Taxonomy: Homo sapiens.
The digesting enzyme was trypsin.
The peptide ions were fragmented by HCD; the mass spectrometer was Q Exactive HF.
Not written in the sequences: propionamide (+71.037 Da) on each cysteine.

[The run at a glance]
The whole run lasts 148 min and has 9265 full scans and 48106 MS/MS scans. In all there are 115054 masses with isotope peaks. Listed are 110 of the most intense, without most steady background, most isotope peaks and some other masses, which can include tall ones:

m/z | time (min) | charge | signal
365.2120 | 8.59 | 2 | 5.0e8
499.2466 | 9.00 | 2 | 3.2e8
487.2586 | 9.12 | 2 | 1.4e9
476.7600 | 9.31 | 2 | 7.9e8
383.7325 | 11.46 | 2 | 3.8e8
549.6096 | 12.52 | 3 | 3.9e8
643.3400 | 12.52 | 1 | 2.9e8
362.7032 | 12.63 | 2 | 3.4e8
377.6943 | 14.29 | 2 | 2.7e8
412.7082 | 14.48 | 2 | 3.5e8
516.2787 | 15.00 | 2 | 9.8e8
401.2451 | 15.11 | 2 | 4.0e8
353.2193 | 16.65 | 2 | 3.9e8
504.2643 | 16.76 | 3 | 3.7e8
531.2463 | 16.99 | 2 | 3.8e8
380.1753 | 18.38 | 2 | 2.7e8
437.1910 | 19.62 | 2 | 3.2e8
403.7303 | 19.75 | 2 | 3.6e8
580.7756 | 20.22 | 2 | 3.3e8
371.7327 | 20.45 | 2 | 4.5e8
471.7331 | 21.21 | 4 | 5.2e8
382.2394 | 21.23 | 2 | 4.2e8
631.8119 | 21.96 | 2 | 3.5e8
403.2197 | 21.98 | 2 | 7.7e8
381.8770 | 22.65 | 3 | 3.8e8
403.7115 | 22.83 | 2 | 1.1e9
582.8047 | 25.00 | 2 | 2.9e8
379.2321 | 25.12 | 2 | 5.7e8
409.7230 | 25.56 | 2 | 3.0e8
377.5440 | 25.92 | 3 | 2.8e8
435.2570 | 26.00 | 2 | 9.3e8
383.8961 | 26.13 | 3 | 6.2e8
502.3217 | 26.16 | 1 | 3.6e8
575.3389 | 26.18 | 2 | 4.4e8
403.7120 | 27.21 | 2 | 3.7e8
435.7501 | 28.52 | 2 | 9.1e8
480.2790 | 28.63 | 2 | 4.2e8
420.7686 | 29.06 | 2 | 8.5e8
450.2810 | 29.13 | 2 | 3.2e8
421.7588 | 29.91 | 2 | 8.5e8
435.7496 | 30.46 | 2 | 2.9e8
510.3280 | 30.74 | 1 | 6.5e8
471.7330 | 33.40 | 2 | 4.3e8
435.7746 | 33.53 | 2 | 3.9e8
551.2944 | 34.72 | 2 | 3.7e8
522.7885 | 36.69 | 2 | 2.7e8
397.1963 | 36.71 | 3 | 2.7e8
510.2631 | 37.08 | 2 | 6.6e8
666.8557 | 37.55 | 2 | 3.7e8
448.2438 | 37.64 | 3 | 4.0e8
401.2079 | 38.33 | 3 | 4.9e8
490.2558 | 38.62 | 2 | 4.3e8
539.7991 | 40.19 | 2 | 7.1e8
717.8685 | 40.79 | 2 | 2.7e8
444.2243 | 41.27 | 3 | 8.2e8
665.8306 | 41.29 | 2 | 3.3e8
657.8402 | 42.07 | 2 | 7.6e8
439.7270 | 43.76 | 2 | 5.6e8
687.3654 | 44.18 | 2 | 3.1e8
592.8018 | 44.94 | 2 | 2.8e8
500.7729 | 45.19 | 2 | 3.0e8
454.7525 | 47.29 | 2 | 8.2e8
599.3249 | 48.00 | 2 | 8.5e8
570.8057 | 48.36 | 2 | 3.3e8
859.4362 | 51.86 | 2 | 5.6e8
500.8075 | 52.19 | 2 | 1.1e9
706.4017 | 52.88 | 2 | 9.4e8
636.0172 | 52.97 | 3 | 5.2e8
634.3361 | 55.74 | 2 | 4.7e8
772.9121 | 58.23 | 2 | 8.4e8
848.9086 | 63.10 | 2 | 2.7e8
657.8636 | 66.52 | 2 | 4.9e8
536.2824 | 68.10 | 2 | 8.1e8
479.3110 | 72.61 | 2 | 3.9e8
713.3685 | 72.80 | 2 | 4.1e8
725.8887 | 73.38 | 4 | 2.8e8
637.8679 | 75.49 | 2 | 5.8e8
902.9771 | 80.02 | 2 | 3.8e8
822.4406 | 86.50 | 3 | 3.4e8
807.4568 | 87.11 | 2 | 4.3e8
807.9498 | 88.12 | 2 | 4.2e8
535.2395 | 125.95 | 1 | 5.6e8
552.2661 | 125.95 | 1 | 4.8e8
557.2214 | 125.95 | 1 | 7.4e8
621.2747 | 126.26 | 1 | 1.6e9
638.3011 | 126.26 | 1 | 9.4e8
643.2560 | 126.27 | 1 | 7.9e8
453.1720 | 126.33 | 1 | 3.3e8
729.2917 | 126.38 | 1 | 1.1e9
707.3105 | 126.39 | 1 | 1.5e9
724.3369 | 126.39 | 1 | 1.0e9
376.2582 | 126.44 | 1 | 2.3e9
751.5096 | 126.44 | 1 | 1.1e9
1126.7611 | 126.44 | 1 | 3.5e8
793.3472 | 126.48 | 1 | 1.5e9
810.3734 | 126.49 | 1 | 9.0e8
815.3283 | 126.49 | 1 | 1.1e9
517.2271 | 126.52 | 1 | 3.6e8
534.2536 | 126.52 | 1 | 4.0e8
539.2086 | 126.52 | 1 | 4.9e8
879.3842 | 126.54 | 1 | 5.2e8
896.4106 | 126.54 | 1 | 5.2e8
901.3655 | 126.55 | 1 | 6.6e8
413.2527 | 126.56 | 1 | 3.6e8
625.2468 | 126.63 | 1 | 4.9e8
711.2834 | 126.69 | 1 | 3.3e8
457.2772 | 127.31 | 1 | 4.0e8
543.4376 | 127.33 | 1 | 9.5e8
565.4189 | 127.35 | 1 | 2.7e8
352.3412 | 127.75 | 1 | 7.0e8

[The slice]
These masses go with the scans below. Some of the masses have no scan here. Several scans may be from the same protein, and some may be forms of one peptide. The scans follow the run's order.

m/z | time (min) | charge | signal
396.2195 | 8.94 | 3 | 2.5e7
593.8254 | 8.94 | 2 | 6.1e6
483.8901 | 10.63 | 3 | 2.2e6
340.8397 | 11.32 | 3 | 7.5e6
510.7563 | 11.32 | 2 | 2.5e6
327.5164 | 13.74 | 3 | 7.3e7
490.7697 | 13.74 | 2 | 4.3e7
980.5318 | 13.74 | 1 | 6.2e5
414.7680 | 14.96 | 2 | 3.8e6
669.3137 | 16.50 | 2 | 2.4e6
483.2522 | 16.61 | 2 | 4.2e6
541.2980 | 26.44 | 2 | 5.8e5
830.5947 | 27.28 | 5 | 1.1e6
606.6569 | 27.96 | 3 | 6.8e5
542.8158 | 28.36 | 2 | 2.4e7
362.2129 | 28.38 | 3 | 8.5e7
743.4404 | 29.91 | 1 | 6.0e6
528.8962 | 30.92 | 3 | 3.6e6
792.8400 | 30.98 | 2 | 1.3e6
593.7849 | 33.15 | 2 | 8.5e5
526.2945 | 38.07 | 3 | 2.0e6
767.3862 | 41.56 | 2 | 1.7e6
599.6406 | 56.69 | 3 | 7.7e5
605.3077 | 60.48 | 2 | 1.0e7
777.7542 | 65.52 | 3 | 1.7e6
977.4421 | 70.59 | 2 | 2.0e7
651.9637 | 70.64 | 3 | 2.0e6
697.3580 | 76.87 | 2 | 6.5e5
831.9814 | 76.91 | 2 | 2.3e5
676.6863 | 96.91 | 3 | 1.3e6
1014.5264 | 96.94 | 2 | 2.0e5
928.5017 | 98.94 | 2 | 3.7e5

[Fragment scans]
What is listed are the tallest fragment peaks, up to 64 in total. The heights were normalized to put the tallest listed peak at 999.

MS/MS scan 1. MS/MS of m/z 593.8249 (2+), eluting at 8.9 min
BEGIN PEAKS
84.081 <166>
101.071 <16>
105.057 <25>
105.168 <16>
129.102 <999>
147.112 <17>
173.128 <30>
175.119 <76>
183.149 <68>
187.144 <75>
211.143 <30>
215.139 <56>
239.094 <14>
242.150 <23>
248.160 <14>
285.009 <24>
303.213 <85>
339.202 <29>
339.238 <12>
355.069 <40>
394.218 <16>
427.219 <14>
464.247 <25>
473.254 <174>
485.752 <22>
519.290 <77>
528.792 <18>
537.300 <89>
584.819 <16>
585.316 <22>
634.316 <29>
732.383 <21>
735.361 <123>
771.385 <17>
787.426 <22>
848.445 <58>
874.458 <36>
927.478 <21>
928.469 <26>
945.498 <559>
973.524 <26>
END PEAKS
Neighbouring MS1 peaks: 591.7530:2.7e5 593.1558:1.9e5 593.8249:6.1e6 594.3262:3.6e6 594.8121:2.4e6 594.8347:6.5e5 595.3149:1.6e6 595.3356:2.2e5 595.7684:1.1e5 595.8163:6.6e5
Ions assigned: 84.08 imm K-NH3 | 175.12 y1+ | 183.15 internal PL-CO | 187.14 internal LT-CO | 211.14 internal PL | 215.14 internal LT | 242.15 b2+ | 303.21 y2+ | 339.20 b3+ | 339.24 internal KPL | 427.22 internal PLTD | 464.25 y8-H2O++ | 473.25 y8++ | 519.29 y4+ | 528.79 y9-NH3++ | 537.30 y9++ | 584.82 precursor-H2O++ | 585.32 precursor-NH3++ | 634.32 y5+ | 735.36 y6+ | 848.45 y7+ | 928.47 y8-NH3+ | 945.50 y8+
Interpretation: (ac)-AKPLTDSEKR (almost certain)
Source protein: Glycogen phosphorylase, brain form (PYGB, P11216)

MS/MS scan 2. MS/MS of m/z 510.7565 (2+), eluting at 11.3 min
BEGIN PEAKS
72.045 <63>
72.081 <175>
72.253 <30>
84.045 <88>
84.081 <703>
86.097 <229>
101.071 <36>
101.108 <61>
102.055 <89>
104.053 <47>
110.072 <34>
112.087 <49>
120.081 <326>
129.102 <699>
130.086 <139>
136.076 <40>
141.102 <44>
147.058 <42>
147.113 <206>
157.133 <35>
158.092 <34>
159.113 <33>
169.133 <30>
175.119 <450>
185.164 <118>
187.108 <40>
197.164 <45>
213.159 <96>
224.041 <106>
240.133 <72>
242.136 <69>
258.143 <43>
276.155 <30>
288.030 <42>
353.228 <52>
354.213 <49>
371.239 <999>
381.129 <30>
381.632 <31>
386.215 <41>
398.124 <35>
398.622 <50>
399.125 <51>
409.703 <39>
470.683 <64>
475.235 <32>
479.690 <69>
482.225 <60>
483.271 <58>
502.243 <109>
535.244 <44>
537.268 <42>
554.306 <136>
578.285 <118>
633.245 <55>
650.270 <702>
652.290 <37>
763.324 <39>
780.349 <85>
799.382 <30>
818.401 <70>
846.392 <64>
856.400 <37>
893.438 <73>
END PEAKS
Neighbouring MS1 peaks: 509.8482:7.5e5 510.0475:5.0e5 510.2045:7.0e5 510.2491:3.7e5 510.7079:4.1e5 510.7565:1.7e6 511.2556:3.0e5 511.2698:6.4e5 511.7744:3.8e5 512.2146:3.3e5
Ions assigned: 72.08 imm V | 112.09 imm R-NH3 | 120.08 imm F | 158.09 y1-NH3+ | 175.12 y1+ | 353.23 y3-H2O+ | 354.21 y3-NH3+ | 371.24 y3+ | 502.24 precursor-NH3++ | 535.24 b4+ | 633.25 b5-NH3+ | 650.27 b5+ | 799.38 y6-NH3+ | 818.40 a7+ | 846.39 b7+ | 856.40 y7-NH3+
Interpretation: FGCRDPVR (highly likely)
Source protein: Glycogen phosphorylase, brain form (PYGB, P11216) (or a close relative)
Another precursor seems to contribute: KIQDNFEK, charge 2, m/z 511.27; its peaks: 147.11 y1+ | 276.16 y2+ | 537.27 y4+ | 652.29 y5+ | 780.35 y6+ | 893.44 y7+

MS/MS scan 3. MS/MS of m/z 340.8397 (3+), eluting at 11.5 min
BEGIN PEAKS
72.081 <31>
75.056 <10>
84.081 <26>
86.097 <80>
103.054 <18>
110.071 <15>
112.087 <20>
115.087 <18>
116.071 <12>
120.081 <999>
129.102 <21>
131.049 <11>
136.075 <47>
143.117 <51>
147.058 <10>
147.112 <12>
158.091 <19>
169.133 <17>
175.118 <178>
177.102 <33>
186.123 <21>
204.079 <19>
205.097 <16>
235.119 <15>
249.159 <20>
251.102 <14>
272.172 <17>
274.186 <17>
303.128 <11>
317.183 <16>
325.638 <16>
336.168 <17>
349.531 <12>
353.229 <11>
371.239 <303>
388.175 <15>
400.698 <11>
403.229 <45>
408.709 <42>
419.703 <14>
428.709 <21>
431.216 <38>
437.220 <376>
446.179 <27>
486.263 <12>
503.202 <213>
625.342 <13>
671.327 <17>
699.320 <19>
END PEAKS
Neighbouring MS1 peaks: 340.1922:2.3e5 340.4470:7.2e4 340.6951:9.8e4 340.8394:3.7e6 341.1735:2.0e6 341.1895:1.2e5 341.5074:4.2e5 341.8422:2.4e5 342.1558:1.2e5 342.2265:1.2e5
Ions assigned: 72.08 imm V | 112.09 imm R-NH3 | 120.08 imm F | 158.09 y1-NH3+ | 175.12 y1+ | 177.10 a2+ | 186.12 y3++ | 205.10 b2+ | 274.19 y2+ | 325.64 b5++ | 353.23 y3-H2O+ | 371.24 y3+ | 388.18 internal GCR | 408.71 y6++ | 428.71 y7-NH3++ | 437.22 y7++ | 446.18 internal CRD | 486.26 y4+ | 503.20 internal GCRD | 625.34 y5-NH3+
Interpretation: FGCRDPVR (almost certain)
Source protein: Glycogen phosphorylase, brain form (PYGB, P11216) (or a close relative)

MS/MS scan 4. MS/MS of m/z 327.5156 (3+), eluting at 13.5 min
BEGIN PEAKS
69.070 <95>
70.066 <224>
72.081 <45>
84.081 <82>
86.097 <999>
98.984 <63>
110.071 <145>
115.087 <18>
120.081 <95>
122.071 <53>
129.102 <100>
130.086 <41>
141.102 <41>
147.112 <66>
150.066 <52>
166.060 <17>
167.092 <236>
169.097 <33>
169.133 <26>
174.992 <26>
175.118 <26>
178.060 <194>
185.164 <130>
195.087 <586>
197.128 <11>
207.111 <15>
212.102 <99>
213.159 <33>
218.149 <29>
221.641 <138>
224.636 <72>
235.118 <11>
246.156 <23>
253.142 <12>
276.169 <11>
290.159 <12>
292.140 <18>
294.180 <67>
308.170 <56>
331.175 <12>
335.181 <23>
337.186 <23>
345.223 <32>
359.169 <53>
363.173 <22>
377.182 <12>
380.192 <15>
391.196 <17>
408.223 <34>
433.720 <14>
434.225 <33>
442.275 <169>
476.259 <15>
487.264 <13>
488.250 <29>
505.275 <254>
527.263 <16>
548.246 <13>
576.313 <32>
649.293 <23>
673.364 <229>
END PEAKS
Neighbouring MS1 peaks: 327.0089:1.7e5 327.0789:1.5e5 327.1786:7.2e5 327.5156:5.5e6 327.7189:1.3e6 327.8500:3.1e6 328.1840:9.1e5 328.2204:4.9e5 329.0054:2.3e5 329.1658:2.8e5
Ions assigned: 70.07 imm P | 84.08 imm K-NH3 | 86.10 imm L/I | 110.07 imm H | 120.08 imm F | 129.10 y1-H2O+ | 130.09 y1-NH3+ | 141.10 internal PA-CO | 147.11 y1+ | 167.09 internal GH-CO | 169.10 internal PA | 195.09 internal GH | 212.10 internal PN | 235.12 internal HP | 253.14 y4++ | 276.17 y2-H2O+ | 290.16 b3-H2O+ | 292.14 internal GHP | 294.18 y2+ | 308.17 b3+ | 337.19 y6++ | 359.17 internal PNF | 363.17 internal GHPA | 380.19 internal PAPN | 391.20 y3-NH3+ | 408.22 y3+ | 434.23 y8++ | 476.26 b5+ | 487.26 y4-H2O+ | 488.25 y4-NH3+ | 505.28 y4+ | 527.26 internal PAPNF | 576.31 y5+ | 673.36 y6+
Interpretation: IGHPAPNFK (almost certain)
Source protein: Peroxiredoxin-1 (PRDX1, Q06830)

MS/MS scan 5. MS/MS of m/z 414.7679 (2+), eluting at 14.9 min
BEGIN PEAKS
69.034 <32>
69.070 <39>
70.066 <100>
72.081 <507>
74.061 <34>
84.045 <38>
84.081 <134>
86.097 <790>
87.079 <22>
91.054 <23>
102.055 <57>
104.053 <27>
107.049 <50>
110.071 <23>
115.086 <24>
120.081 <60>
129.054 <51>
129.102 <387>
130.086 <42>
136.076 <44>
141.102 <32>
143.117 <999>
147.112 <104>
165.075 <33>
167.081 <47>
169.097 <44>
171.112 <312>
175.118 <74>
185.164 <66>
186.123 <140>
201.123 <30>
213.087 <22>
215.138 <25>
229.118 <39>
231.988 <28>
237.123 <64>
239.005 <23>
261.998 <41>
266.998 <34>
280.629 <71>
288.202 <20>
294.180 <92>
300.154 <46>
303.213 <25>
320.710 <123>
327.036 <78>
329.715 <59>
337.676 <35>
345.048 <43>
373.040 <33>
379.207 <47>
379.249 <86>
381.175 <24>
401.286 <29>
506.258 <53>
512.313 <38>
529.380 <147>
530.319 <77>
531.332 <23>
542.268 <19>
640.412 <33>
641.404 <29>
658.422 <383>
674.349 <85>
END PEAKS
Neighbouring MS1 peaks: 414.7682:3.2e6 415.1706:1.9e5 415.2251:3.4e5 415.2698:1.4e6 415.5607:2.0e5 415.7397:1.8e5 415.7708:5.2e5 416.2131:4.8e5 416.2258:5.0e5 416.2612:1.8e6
Ions assigned: 72.08 imm V | 84.05 imm E-H2O | 84.08 imm K-NH3 | 86.10 imm L/I | 102.06 imm E | 129.10 y1-H2O+ | 130.09 y1-NH3+ | 143.12 a2+ | 147.11 y1+ | 171.11 b2+ | 201.12 internal VE-CO | 229.12 internal VE | 300.15 b3+ | 303.21 y2+ | 320.71 y5-H2O++ | 329.72 y5++ | 379.25 y6++ | 529.38 y4+ | 640.41 y5-H2O+ | 658.42 y5+
Interpretation: AVELLRK (almost certain)
Source protein: Proteasome subunit beta type-2 (PSMB2, P49721) (or a close relative)

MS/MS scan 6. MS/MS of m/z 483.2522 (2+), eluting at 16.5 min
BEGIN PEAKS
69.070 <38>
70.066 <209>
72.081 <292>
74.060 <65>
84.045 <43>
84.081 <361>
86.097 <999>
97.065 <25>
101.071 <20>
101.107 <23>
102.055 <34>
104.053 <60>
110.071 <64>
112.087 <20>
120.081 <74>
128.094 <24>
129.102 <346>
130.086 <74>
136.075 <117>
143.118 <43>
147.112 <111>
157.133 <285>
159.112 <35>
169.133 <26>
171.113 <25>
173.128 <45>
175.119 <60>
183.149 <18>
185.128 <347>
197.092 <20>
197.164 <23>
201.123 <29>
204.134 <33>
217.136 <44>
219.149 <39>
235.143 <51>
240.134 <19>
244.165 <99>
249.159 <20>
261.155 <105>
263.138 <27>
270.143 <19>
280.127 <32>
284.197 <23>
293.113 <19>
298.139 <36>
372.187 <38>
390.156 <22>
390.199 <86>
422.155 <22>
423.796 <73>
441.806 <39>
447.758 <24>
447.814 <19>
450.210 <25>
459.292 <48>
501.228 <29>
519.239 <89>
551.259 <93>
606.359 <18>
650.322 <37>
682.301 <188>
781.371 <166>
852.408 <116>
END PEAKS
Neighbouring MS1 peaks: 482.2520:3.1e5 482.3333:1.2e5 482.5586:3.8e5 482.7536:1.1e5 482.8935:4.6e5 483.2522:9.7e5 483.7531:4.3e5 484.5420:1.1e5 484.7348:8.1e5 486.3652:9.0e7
Ions assigned: 72.08 imm V | 84.05 imm E-H2O | 84.08 imm K-NH3 | 86.10 imm L/I | 101.11 imm K | 102.06 imm E | 129.10 y1-H2O+ | 130.09 y1-NH3+ | 136.08 imm Y | 143.12 internal AV-CO | 147.11 y1+ | 157.13 a2+ | 171.11 internal AV | 185.13 b2+ | 204.13 y2+ | 235.14 internal VY-CO | 261.16 y3+ | 263.14 internal VY | 284.20 b3+ | 293.11 internal YE | 372.19 y4-H2O+ | 390.20 y4+ | 422.16 internal YEE | 501.23 y5-H2O+ | 519.24 y5+ | 682.30 y6+ | 781.37 y7+ | 852.41 y8+
Interpretation: IAVYEEGGK (almost certain)
Source protein: 1-phosphatidylinositol 4,5-bisphosphate phosphodiesterase beta-1 (PLCB1, Q9NQ66)

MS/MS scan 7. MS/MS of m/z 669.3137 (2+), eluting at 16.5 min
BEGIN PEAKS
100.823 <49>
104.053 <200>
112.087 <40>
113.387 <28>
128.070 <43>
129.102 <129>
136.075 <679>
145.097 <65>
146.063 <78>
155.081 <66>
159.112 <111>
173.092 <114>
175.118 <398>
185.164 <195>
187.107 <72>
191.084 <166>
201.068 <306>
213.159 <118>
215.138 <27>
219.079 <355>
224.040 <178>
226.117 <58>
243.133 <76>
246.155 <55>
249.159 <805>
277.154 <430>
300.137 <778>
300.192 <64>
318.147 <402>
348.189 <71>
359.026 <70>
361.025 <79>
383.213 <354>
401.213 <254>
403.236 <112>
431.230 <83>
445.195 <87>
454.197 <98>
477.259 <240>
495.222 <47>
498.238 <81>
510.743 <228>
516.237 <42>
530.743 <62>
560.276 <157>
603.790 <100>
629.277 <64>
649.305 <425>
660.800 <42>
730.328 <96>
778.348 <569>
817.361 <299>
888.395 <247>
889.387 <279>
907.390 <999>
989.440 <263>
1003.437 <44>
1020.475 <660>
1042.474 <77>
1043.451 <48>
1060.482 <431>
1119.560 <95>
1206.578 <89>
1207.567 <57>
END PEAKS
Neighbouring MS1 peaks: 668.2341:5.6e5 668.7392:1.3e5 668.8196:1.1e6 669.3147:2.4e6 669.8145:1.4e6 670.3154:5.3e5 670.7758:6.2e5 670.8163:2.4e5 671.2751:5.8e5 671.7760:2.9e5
Ions assigned: 104.05 imm M | 112.09 imm R-NH3 | 159.11 internal SV-CO | 175.12 y1+ | 185.16 internal VI-CO | 187.11 internal SV | 191.08 a2+ | 201.07 b2-H2O+ | 213.16 internal VI | 215.14 internal IE-CO | 219.08 b2+ | 243.13 internal IE | 300.14 b3-H2O+ | 300.19 internal SVI | 318.15 b3+ | 403.24 a4+ | 431.23 b4+ | 445.20 y7-H2O++ | 454.20 y7++ | 477.26 y3+ | 510.74 y8++ | 560.28 b5+ | 603.79 y10++ | 649.31 y5+ | 660.80 precursor-NH3++ | 778.35 y6+ | 889.39 y7-H2O+ | 907.39 y7+ | 1020.48 y8+ | 1206.58 y10+
Interpretation: MSVIEEGDCKR (almost certain)
Source protein: Glycogen phosphorylase, brain form (PYGB, P11216)
Another precursor seems to contribute: YLATASTMDHAR, charge 2, m/z 668.82; its peaks: 246.16 y2+ | 277.15 b2+ | 348.19 b3+ | 383.21 y3+ | 498.24 y4+ | 629.28 y5+ | 730.33 y6+ | 817.36 y7+ | 888.40 y8+ | 989.44 y9+ | 1060.48 y10+

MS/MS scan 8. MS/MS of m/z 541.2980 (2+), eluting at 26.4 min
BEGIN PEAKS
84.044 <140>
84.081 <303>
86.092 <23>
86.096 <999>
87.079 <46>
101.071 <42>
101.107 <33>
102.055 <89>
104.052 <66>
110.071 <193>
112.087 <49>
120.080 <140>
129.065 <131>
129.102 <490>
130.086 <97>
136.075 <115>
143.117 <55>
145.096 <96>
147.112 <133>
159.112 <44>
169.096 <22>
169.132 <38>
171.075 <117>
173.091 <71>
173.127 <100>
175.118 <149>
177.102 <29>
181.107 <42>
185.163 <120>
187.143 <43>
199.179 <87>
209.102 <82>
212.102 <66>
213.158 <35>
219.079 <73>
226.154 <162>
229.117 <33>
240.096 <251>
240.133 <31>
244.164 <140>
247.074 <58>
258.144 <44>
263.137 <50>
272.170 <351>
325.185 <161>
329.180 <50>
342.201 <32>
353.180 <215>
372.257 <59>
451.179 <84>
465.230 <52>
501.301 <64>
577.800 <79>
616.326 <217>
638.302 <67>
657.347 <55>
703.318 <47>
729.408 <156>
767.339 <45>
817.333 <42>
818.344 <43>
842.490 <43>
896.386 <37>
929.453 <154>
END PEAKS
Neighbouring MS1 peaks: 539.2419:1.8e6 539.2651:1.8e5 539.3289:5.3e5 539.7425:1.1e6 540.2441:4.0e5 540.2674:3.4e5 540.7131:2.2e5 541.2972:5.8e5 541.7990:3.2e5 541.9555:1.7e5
Ions assigned: 84.04 a1+ | 84.08 imm K-NH3 | 86.10 imm L/I | 101.07 imm Q | 101.11 imm K | 102.06 imm E | 129.10 y1-H2O+ | 130.09 y1-NH3+ | 147.11 y1+ | 212.10 a2+ | 226.15 y2-H2O+ | 240.10 b2+ | 244.16 y2+ | 325.19 a3+ | 342.20 internal ILD | 353.18 b3+ | 372.26 y3+ | 501.30 y4+ | 616.33 y5+ | 729.41 y6+ | 842.49 y7+
Interpretation: (pyro)-QQILDEKPK (almost certain)
Source protein: 1-phosphatidylinositol 4,5-bisphosphate phosphodiesterase beta-1 (PLCB1, Q9NQ66)

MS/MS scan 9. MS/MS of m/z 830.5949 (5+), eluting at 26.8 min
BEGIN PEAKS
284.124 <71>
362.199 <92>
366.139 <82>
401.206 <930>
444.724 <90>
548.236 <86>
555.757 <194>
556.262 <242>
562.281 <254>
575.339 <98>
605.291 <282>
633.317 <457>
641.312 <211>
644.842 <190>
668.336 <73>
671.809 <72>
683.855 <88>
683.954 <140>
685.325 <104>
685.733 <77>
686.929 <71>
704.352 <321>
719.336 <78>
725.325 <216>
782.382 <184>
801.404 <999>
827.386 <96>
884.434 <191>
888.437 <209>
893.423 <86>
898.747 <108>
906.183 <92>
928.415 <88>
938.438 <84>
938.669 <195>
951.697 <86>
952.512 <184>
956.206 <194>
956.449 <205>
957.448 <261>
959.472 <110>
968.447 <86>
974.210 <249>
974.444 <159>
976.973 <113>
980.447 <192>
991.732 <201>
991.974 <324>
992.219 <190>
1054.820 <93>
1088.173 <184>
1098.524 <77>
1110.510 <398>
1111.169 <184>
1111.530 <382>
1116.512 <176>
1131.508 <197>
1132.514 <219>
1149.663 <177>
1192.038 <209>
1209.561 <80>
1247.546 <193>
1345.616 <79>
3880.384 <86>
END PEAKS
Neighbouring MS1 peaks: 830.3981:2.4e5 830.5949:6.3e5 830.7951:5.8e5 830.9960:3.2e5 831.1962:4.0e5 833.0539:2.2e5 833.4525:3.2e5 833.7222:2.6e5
Ions assigned: no assignments
Interpretation: no confident match

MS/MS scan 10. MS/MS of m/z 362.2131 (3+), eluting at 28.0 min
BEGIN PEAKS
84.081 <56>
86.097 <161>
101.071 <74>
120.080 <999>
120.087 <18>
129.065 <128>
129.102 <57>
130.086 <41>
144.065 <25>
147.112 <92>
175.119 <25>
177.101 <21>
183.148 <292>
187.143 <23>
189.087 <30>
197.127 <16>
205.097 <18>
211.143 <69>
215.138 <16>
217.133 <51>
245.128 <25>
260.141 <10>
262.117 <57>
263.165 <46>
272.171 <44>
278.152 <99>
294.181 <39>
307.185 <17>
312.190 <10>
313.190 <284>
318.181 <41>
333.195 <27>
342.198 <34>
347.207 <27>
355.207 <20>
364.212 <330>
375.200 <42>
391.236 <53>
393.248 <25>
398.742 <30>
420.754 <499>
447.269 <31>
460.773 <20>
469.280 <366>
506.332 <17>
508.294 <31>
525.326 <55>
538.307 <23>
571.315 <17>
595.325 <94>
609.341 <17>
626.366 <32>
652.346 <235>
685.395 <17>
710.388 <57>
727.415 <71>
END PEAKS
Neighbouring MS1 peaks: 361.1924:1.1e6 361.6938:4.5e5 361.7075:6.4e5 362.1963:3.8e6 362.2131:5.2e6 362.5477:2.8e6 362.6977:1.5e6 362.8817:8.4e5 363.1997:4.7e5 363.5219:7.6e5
Ions assigned: 86.10 imm L/I | 120.08 imm F | 175.12 y1+ | 183.15 internal PI-CO | 187.14 internal IT-CO | 197.13 internal IT-H2O | 211.14 internal PI | 215.14 internal IT | 217.13 a2+ | 245.13 b2+ | 263.17 y4++ | 272.17 y2+ | 294.18 internal PIT-H2O | 312.19 internal PIT | 313.19 y8+++ | 355.21 y6-H2O++ | 364.21 y6++ | 420.75 y7++ | 469.28 y8++ | 508.29 y4-NH3+ | 525.33 y4+ | 609.34 y5-NH3+ | 626.37 y5+ | 710.39 y6-NH3+ | 727.42 y6+
Interpretation: FPITTPRPR (almost certain)
Source protein: Hyaluronan and proteoglycan link protein 2 (HAPLN2, Q9GZV7)
Another precursor seems to contribute: AGGFLMK, charge 2, m/z 362.20; its peaks: 129.07 b2+ | 147.11 y1+ | 278.15 y2+ | 391.24 y3+ | 538.31 y4+ | 595.33 y5+ | 652.35 y6+

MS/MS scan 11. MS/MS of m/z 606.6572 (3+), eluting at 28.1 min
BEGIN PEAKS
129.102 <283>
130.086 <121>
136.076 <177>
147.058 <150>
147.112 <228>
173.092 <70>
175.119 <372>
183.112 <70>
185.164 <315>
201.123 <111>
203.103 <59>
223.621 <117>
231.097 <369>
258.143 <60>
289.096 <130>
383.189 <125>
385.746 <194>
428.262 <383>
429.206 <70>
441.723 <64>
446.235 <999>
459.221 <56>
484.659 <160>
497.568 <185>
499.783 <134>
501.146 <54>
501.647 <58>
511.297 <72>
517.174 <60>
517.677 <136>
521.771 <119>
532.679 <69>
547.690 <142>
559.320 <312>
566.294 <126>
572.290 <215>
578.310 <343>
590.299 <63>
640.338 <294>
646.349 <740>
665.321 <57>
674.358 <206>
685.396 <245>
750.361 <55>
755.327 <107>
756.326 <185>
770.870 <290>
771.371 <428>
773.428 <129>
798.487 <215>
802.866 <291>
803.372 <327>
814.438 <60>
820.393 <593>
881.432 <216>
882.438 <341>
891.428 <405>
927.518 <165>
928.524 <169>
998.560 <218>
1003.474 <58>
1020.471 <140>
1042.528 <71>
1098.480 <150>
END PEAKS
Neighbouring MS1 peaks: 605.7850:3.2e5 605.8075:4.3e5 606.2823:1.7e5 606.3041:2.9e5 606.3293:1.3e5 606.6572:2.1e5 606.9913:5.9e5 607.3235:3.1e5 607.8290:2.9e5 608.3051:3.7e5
Ions assigned: 175.12 y1+ | 223.62 y4++ | 429.21 y4-NH3+ | 446.24 y4+ | 499.78 b9++ | 559.32 y5+ | 646.35 y6+ | 685.40 b6+ | 798.49 b7+ | 803.37 y7-NH3+ | 820.39 y7+ | 891.43 y8+ | 927.52 b8+ | 928.52 b8+ iso1 | 998.56 b9+ | 1020.47 y9+
Interpretation: KRVETALEACSLPSSR (almost certain)
Source protein: 1-phosphatidylinositol 4,5-bisphosphate phosphodiesterase beta-1 (PLCB1, Q9NQ66)

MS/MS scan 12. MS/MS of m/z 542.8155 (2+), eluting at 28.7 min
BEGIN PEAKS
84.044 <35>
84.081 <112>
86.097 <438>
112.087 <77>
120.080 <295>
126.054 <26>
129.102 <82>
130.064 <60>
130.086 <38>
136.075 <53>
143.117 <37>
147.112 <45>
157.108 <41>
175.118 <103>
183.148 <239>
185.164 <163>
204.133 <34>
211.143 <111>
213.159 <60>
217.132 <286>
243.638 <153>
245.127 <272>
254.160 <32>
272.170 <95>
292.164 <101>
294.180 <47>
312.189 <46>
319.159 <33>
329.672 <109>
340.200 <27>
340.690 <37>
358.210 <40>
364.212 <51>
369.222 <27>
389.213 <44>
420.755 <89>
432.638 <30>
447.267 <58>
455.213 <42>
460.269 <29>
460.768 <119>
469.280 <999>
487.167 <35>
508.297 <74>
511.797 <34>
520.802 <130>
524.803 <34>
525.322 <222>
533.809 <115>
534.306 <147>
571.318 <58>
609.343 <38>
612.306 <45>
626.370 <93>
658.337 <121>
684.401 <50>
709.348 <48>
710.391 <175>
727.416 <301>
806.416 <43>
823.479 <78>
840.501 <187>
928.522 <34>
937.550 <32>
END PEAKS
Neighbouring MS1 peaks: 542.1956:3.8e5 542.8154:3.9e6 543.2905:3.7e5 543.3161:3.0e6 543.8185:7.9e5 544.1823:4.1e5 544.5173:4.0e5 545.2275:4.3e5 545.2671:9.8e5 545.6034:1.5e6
The same neutral mass as scan 10, at another charge. Shared peaks include scan 10's y1+, y2+, y4+, y5+, y6+, y6++, y7++ and y8++.
Ions assigned: 86.10 imm L/I | 112.09 imm R-NH3 | 120.08 imm F | 157.11 y1-H2O+ | 175.12 y1+ | 183.15 internal PI-CO | 211.14 internal PI | 217.13 a2+ | 245.13 b2+ | 254.16 y2-H2O+ | 272.17 y2+ | 294.18 internal PIT-H2O | 312.19 internal PIT | 340.20 b3-H2O+ | 358.21 b3+ | 364.21 y6++ | 420.76 y7++ | 460.77 y8-NH3++ | 469.28 y8++ | 508.30 y4-NH3+ | 525.32 y4+ | 533.81 precursor-H2O++ | 534.31 precursor-NH3++ | 609.34 y5-NH3+ | 626.37 y5+ | 710.39 y6-NH3+ | 727.42 y6+ | 823.48 y7-NH3+ | 840.50 y7+ | 937.55 y8+
Interpretation: FPITTPRPR (almost certain)
Source protein: Hyaluronan and proteoglycan link protein 2 (HAPLN2, Q9GZV7)

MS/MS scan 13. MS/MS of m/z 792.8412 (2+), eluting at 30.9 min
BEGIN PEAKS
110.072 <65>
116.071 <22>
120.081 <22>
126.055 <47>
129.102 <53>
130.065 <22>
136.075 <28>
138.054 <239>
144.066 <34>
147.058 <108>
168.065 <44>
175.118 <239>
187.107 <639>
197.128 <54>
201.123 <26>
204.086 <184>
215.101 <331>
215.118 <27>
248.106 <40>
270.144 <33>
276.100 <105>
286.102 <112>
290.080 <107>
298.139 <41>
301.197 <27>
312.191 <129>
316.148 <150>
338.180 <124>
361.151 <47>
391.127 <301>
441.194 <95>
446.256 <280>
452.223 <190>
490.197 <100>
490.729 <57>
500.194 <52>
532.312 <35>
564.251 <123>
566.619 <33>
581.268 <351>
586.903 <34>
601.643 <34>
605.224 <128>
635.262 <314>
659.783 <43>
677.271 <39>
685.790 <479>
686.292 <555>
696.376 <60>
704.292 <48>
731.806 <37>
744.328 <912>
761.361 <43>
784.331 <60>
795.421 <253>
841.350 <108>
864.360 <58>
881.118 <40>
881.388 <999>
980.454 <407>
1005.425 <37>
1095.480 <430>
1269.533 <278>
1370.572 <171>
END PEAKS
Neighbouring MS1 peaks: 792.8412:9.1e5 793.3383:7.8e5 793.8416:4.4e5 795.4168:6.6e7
Ions assigned: 110.07 imm H | 136.08 imm Y | 175.12 y1+ | 187.11 a2+ | 201.12 internal VT | 215.10 b2+ | 248.11 internal TC-CO | 276.10 internal TC | 290.08 internal CD | 298.14 b3-H2O+ | 316.15 b3+ | 338.18 y2+ | 391.13 internal TCD | 441.19 y6++ | 452.22 y3+ | 490.20 b4+ | 490.73 y7++ | 581.27 y4+ | 605.22 b5+ | 635.26 y9++ | 677.27 y10-NH3++ | 685.79 y10++ | 686.29 y10++ iso1 | 704.29 b6+ | 744.33 y5+ | 784.33 precursor-NH3++ | 841.35 b7+ | 864.36 y6-NH3+ | 881.39 y6+ | 980.45 y7+ | 1095.48 y8+ | 1269.53 y9+ | 1370.57 y10+
Interpretation: DVTCDVHYENYR (almost certain)
Source protein: Septin-5 (SEPTIN5, Q99719)

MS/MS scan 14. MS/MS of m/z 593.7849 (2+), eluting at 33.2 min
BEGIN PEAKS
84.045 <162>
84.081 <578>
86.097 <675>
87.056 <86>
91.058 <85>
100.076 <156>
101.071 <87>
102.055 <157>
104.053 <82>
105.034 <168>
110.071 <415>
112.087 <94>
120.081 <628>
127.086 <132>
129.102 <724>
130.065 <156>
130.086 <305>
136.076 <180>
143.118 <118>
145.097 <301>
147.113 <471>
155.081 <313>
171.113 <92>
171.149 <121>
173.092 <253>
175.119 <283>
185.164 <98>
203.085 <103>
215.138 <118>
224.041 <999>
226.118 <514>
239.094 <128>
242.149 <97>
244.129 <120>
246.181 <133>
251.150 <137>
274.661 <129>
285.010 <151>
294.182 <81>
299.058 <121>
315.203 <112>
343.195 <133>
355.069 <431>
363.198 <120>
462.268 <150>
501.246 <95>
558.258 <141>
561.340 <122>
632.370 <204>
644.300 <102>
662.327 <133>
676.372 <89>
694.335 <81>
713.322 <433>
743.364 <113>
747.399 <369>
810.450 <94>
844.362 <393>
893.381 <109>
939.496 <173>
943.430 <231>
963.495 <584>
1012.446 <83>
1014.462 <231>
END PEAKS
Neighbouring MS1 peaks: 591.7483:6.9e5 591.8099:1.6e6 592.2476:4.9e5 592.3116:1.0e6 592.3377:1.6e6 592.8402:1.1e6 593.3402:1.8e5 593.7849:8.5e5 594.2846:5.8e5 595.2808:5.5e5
Ions assigned: 84.05 imm Q-NH3 | 84.08 imm K-NH3 | 101.07 imm Q | 104.05 imm M | 120.08 imm F | 129.10 y1-H2O+ | 130.09 y1-NH3+ | 145.10 a2+ | 147.11 y1+ | 155.08 b2-H2O+ | 173.09 b2+ | 226.12 b3-H2O+ | 244.13 b3+ | 294.18 y2+ | 315.20 a4+ | 343.20 b4+ | 558.26 y10++ | 713.32 y6+ | 844.36 y7+ | 893.38 b9+ | 943.43 y8+ | 1014.46 y9+
Interpretation: ATAVMPDGQFK and a sodium ion in place of a proton (+21.982 Da), position not fixed by the fragments (highly likely)
Source protein: Peroxiredoxin-1 (PRDX1, Q06830)

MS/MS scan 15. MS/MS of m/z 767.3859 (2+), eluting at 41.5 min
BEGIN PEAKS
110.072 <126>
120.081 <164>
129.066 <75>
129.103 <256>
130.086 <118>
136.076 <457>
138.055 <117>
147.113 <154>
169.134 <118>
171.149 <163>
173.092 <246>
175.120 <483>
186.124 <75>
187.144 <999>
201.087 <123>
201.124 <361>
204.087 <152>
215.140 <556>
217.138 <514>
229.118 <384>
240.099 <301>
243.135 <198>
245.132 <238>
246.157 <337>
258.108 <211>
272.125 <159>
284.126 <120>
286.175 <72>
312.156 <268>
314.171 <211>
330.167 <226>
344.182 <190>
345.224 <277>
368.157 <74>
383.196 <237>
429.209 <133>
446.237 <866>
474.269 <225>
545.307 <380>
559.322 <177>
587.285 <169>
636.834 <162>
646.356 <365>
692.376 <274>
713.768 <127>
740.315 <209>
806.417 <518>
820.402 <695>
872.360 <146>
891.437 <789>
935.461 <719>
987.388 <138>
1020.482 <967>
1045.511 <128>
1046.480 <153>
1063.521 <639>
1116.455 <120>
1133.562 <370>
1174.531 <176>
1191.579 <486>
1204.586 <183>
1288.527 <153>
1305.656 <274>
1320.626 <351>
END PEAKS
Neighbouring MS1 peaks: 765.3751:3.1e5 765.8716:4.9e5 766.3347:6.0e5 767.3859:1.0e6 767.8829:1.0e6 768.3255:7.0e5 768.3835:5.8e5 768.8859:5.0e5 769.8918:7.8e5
Relative to scan 11, the neutral mass is about 284.19 Da lighter. The peaks in common include that scan's y1+, y4+, y5+, y6+, y7+, y8+ and y9+.
Ions assigned: 175.12 y1+ | 201.12 a2+ | 229.12 b2+ | 272.13 internal PSS | 286.18 internal TAL | 312.16 b3-H2O+ | 314.17 internal ALE | 330.17 b3+ | 383.20 b4-H2O+ | 429.21 y4-NH3+ | 446.24 y4+ | 559.32 y5+ | 646.36 y6+ | 820.40 y7+ | 891.44 y8+ | 1020.48 y9+ | 1133.56 y10+ | 1305.66 y12+
Interpretation: VETALEACSLPSSR (almost certain)
Source protein: 1-phosphatidylinositol 4,5-bisphosphate phosphodiesterase beta-1 (PLCB1, Q9NQ66)
Another precursor seems to contribute: TLEQQENFAEVAR, charge 2, m/z 767.88; its peaks: 215.14 b2+ | 246.16 y2+ | 344.18 b3+ | 345.22 y3+ | 474.27 y4+ | 545.31 y5+ | 692.38 y6+ | 806.42 y7+ | 935.46 y8+ | 1063.52 y9+ | 1191.58 y10+ | 1320.63 y11+

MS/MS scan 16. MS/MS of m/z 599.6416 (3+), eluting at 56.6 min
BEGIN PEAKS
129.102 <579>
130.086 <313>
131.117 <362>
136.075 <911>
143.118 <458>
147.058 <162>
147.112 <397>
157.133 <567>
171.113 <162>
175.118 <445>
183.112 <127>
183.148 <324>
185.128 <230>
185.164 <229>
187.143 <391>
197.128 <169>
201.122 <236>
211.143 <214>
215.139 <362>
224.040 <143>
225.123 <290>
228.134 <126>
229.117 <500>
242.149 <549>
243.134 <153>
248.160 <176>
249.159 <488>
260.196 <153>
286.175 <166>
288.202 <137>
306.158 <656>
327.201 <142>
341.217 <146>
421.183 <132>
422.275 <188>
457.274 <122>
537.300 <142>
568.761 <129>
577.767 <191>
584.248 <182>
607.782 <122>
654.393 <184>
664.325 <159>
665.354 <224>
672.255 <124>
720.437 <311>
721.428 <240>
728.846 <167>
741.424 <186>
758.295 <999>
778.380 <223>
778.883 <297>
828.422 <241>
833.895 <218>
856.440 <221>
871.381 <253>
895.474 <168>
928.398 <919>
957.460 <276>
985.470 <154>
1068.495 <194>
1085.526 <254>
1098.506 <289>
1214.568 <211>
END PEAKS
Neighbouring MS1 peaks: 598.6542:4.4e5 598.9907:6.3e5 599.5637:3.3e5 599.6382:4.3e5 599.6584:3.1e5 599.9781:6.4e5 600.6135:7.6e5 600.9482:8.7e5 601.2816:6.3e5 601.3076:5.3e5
Ions assigned: 129.10 y1-H2O+ | 130.09 y1-NH3+ | 136.08 imm Y | 147.11 y1+ | 225.12 b2-NH3+ | 242.15 b2+ | 341.22 b3+ | 422.28 y3+ | 537.30 y4+ | 607.78 y9++ | 664.33 y10++ | 665.35 y5+ | 728.85 y11++ | 778.38 y12++ | 778.88 y12++ iso1 | 828.42 y6+ | 833.90 y13-NH3++ | 957.46 y7+ | 1068.50 y8-NH3+ | 1085.53 y8+ | 1214.57 y9+
Interpretation: LQVELEQEYQDKFK (almost certain)
Source protein: 1-phosphatidylinositol 4,5-bisphosphate phosphodiesterase beta-1 (PLCB1, Q9NQ66)

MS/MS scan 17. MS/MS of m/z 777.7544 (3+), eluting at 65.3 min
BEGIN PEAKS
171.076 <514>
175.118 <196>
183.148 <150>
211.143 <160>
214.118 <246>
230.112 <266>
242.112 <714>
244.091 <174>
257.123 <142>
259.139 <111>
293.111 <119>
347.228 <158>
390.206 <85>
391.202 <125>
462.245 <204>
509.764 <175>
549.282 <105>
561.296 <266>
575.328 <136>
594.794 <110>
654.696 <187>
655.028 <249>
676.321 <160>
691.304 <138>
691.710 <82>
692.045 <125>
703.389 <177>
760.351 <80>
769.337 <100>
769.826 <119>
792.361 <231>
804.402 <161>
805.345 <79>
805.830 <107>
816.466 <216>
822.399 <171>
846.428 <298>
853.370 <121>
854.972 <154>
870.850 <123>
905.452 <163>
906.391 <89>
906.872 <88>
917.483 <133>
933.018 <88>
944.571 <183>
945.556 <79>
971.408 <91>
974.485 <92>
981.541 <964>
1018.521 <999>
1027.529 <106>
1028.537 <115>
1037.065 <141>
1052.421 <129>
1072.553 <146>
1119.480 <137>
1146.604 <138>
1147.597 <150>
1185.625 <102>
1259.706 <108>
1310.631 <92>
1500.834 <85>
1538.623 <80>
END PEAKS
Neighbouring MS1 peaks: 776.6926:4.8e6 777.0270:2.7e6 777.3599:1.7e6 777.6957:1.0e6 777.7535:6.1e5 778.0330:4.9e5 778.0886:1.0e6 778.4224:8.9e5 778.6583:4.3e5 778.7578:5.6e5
Ions assigned: 171.08 b2+ | 214.12 a3+ | 242.11 b3+ | 257.12 internal GAQ | 347.23 y3+ | 462.25 internal PGVHA | 509.76 y9++ | 549.28 y5+ | 575.33 internal PGVHAL | 822.40 y7+ | 854.97 y15++ | 933.02 y17++ | 981.54 y18++ | 1018.52 y9+ | 1027.53 b20-H2O++ | 1037.07 y19-NH3++ | 1072.55 b11+ | 1146.60 y10+ | 1185.63 b12+ | 1259.71 y11+ | 1500.83 y13+
Interpretation: (ac)-AGAQPGVHALQLKPVCVSDSLK (almost certain)
Source protein: 1-phosphatidylinositol 4,5-bisphosphate phosphodiesterase beta-1 (PLCB1, Q9NQ66)

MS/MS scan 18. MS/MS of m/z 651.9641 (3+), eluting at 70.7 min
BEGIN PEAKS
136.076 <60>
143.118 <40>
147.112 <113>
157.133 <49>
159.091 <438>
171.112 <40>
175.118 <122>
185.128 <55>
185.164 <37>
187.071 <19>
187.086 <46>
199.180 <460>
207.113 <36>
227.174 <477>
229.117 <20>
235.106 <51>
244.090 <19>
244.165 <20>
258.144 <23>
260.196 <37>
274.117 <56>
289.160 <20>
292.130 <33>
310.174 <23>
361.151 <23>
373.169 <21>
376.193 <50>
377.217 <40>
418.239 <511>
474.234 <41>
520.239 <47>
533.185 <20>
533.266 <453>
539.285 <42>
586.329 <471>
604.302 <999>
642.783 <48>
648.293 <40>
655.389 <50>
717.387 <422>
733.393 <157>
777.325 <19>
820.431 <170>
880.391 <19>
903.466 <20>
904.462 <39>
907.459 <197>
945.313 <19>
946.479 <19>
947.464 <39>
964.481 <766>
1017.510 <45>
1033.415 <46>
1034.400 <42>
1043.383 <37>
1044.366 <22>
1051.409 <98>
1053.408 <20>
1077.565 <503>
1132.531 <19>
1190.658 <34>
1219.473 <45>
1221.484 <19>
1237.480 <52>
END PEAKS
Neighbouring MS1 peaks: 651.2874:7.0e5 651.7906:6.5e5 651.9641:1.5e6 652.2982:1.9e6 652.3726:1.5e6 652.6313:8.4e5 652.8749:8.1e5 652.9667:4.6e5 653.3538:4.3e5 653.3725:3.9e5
Ions assigned: 143.12 internal GL-CO | 157.13 internal LA-CO | 159.09 imm W | 171.11 internal GL | 175.12 y1+ | 185.13 internal LA | 187.07 internal AD | 207.11 a2+ | 229.12 internal LD | 235.11 b2+ | 244.09 internal DQ | 258.14 internal SGL | 274.12 b3-H2O+ | 292.13 b3+ | 373.17 internal SGLD | 418.24 y4+ | 520.24 b5+ | 533.27 y5+ | 604.30 y6+ | 648.29 b6+ | 717.39 y7+ | 903.47 y8+ | 1017.51 y10+ | 1051.41 b10+ | 1132.53 y11+ | 1219.47 b11-H2O+ | 1237.48 b11+
Interpretation: FSGLDQCDGGWLADGSVR (almost certain)
Source protein: Hyaluronan and proteoglycan link protein 2 (HAPLN2, Q9GZV7)
Another precursor seems to contribute: ILIGSSFPLSGGR, charge 2, m/z 652.37; its peaks: 227.17 b2+ | 289.16 y3+ | 376.19 y4+ | 586.33 y6+ | 733.39 y7+ | 820.43 y8+ | 907.46 y9+ | 964.48 y10+ | 1077.57 y11+

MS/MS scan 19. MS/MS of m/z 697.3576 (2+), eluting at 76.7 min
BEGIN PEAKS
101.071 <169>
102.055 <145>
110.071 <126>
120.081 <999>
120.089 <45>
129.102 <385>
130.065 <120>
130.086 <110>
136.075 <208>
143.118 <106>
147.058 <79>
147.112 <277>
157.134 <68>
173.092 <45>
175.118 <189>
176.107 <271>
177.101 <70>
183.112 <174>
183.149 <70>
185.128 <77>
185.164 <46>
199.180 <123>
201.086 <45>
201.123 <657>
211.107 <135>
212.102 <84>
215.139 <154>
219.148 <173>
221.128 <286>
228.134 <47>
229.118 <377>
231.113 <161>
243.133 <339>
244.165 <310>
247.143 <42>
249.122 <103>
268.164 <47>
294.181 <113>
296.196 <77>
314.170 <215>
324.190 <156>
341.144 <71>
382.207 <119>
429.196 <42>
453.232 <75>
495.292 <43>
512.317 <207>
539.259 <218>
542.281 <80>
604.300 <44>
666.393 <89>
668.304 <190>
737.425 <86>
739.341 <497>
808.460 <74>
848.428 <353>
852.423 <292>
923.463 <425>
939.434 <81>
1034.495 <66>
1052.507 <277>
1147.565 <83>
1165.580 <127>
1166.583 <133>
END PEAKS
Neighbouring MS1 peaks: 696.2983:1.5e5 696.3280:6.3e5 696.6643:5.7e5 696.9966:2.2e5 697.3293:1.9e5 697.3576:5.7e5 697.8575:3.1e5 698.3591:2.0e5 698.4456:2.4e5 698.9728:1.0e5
Ions assigned: 102.06 a1+ | 120.08 imm F | 129.10 y1-H2O+ | 130.09 y1-NH3+ | 147.11 y1+ | 157.13 internal AI-CO | 173.09 internal EA-CO | 185.13 internal AI | 201.09 internal EA | 201.12 a2+ | 211.11 b2-H2O+ | 215.14 internal IE-CO | 229.12 b2+ | 243.13 internal IE | 294.18 y2+ | 314.17 internal IEA | 324.19 b3-H2O+ | 453.23 b4-H2O+ | 539.26 y4+ | 542.28 b5+ | 668.30 y5+ | 739.34 y6+ | 852.42 y7+ | 923.46 y8+ | 1034.50 y9-H2O+ | 1052.51 y9+ | 1147.57 y10-H2O+ | 1165.58 y10+ | 1166.58 y10+ iso1
Interpretation: EVIEAIAECAFK (almost certain)
Source protein: 1-phosphatidylinositol 4,5-bisphosphate phosphodiesterase beta-1 (PLCB1, Q9NQ66)

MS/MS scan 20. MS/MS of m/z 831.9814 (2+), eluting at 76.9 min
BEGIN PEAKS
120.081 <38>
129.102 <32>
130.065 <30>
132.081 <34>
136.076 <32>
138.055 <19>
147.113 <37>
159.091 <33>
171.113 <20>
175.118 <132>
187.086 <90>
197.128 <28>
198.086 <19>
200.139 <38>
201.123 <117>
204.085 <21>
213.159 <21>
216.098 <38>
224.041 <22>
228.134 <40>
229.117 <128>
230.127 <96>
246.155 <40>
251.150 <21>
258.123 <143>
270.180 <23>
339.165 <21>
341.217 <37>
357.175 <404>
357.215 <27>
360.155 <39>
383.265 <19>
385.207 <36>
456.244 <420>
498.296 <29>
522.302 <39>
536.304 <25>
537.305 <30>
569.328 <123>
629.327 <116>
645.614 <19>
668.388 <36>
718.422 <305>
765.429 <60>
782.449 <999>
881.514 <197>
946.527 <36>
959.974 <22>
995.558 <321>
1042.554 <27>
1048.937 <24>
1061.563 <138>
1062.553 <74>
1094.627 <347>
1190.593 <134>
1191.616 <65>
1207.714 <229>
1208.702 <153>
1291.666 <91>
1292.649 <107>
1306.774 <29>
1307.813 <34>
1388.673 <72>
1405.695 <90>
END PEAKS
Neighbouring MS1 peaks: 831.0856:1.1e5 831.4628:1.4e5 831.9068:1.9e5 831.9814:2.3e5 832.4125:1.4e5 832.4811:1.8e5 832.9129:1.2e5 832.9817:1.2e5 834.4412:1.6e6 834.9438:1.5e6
Ions assigned: 175.12 y1+ | 197.13 internal VP | 200.14 internal QV-CO | 201.12 a2+ | 213.16 internal VI | 228.13 internal QV | 229.12 b2+ | 246.16 y2+ | 339.17 b3-H2O+ | 341.22 internal IQV | 357.18 b3+ | 456.24 b4+ | 569.33 b5+ | 668.39 b6+ | 782.45 b7+ | 881.51 b8+ | 995.56 y9+ | 1094.63 y10+ | 1207.71 y11+ | 1306.77 y12+
Interpretation: DIQVIVNVPPTIQAR (almost certain)
Source protein: Neural cell adhesion molecule 1 (NCAM1, P13591)

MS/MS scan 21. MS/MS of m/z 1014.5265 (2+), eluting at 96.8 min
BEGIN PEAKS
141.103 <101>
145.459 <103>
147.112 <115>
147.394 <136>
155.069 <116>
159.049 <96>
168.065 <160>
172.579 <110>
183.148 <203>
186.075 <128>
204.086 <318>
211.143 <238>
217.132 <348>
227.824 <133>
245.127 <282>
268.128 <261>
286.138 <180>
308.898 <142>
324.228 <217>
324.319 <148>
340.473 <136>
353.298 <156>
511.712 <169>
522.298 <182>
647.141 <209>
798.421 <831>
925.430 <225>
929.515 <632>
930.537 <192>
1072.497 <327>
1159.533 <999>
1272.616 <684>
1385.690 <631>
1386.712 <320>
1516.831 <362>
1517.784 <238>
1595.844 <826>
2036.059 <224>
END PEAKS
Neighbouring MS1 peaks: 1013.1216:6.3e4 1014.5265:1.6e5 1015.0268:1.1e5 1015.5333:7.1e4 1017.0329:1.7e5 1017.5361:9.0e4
Ions assigned: 147.11 y1+ | 183.15 internal PI-CO | 211.14 internal PI | 217.13 internal PF-CO | 245.13 internal PF | 268.13 b3-H2O+ | 286.14 b3+ | 324.23 internal PIL | 798.42 y14++ | 925.43 y8+ | 1072.50 y9+ | 1159.53 y10+ | 1272.62 y11+ | 1385.69 y12+ | 1595.84 y14+
Interpretation: TSPFPILLSFENHVDSPK (highly likely)
Source protein: 1-phosphatidylinositol 4,5-bisphosphate phosphodiesterase beta-1 (PLCB1, Q9NQ66)

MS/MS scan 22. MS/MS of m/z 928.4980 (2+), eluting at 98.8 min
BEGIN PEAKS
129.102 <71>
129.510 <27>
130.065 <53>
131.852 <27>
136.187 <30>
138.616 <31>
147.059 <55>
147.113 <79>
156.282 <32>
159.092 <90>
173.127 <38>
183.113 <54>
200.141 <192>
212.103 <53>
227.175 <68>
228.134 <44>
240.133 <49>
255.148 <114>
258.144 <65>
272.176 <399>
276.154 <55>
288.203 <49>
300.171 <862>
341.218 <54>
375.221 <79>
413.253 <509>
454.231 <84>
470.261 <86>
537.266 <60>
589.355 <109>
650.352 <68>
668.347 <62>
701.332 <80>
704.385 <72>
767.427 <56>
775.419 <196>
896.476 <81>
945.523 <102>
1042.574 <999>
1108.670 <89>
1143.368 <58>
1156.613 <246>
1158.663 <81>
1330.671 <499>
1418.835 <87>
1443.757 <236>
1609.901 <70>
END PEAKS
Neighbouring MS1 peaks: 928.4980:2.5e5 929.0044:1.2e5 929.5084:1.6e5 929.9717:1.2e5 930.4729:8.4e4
Ions assigned: 129.10 y1-H2O+ | 147.11 y1+ | 159.09 imm W | 212.10 internal NP | 227.18 internal LL | 258.14 y2-H2O+ | 272.18 a2+ | 276.15 y2+ | 300.17 b2+ | 375.22 y3+ | 413.25 b3+ | 454.23 internal PGLAD | 589.36 y5+ | 704.39 y6+ | 775.42 y7+ | 945.52 y9+ | 1042.57 y10+ | 1156.61 y11+ | 1330.67 y12+ | 1443.76 y13+
Interpretation: WLLLCNPGLADTIVEK (highly likely)
Source protein: Glycogen phosphorylase, brain form (PYGB, P11216)

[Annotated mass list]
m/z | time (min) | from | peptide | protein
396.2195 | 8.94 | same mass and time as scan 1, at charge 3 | (ac)-AKPLTDSEKR | PYGB
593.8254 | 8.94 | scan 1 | (ac)-AKPLTDSEKR | PYGB
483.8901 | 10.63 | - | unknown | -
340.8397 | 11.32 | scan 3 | FGCRDPVR | PYGB (or a close relative)
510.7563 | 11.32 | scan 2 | FGCRDPVR | PYGB (or a close relative)
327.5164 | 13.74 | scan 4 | IGHPAPNFK | PRDX1
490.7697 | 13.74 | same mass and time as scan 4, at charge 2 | IGHPAPNFK | PRDX1
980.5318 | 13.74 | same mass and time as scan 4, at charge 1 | IGHPAPNFK | PRDX1
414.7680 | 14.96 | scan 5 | AVELLRK | PSMB2 (or a close relative)
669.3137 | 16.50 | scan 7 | MSVIEEGDCKR | PYGB
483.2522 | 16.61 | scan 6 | IAVYEEGGK | PLCB1
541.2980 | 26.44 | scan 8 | (pyro)-QQILDEKPK | PLCB1
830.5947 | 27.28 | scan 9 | unknown | -
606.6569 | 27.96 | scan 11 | KRVETALEACSLPSSR | PLCB1
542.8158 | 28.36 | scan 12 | FPITTPRPR | HAPLN2
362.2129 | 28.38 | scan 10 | FPITTPRPR | HAPLN2
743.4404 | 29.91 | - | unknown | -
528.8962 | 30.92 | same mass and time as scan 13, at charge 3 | DVTCDVHYENYR | SEPTIN5
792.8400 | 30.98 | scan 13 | DVTCDVHYENYR | SEPTIN5
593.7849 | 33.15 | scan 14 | ATAVMPDGQFK plus a sodium ion in place of a proton (+21.982 Da), site not determined | PRDX1
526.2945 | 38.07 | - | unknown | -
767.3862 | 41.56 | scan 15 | VETALEACSLPSSR | PLCB1
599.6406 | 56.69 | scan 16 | LQVELEQEYQDKFK | PLCB1
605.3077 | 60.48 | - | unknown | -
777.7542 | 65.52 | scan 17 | (ac)-AGAQPGVHALQLKPVCVSDSLK | PLCB1
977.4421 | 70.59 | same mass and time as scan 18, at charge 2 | FSGLDQCDGGWLADGSVR | HAPLN2
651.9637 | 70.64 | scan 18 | FSGLDQCDGGWLADGSVR | HAPLN2
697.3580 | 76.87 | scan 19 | EVIEAIAECAFK | PLCB1
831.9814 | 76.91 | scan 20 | DIQVIVNVPPTIQAR | NCAM1
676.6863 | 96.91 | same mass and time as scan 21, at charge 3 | TSPFPILLSFENHVDSPK | PLCB1
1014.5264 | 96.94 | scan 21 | TSPFPILLSFENHVDSPK | PLCB1
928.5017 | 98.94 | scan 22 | WLLLCNPGLADTIVEK | PYGB

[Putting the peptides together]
- Scans 1, 2, 3, 7 and 22: 4 peptides of Glycogen phosphorylase, brain form (PYGB, P11216). These scans cover residues 2-11, 317-324, 429-439 and 492-507 of its 843 residues. 1 of the peptides could also come from a close relative.
- Scans 4 and 14: 2 peptides of Peroxiredoxin-1 (PRDX1, Q06830). These scans cover residues 8-27 of its 199 residues.
- Scans 6, 8, 11, 15, 16, 17, 19 and 21: 8 peptides of 1-phosphatidylinositol 4,5-bisphosphate phosphodiesterase beta-1 (PLCB1, Q9NQ66). These scans cover residues 2-23, 183-198, 390-419, 747-755 and 1133-1155 of its 1216 residues.
- Scans 10, 12 and 18: 2 peptides of Hyaluronan and proteoglycan link protein 2 (HAPLN2, Q9GZV7). These scans cover residues 284-310 of its 340 residues.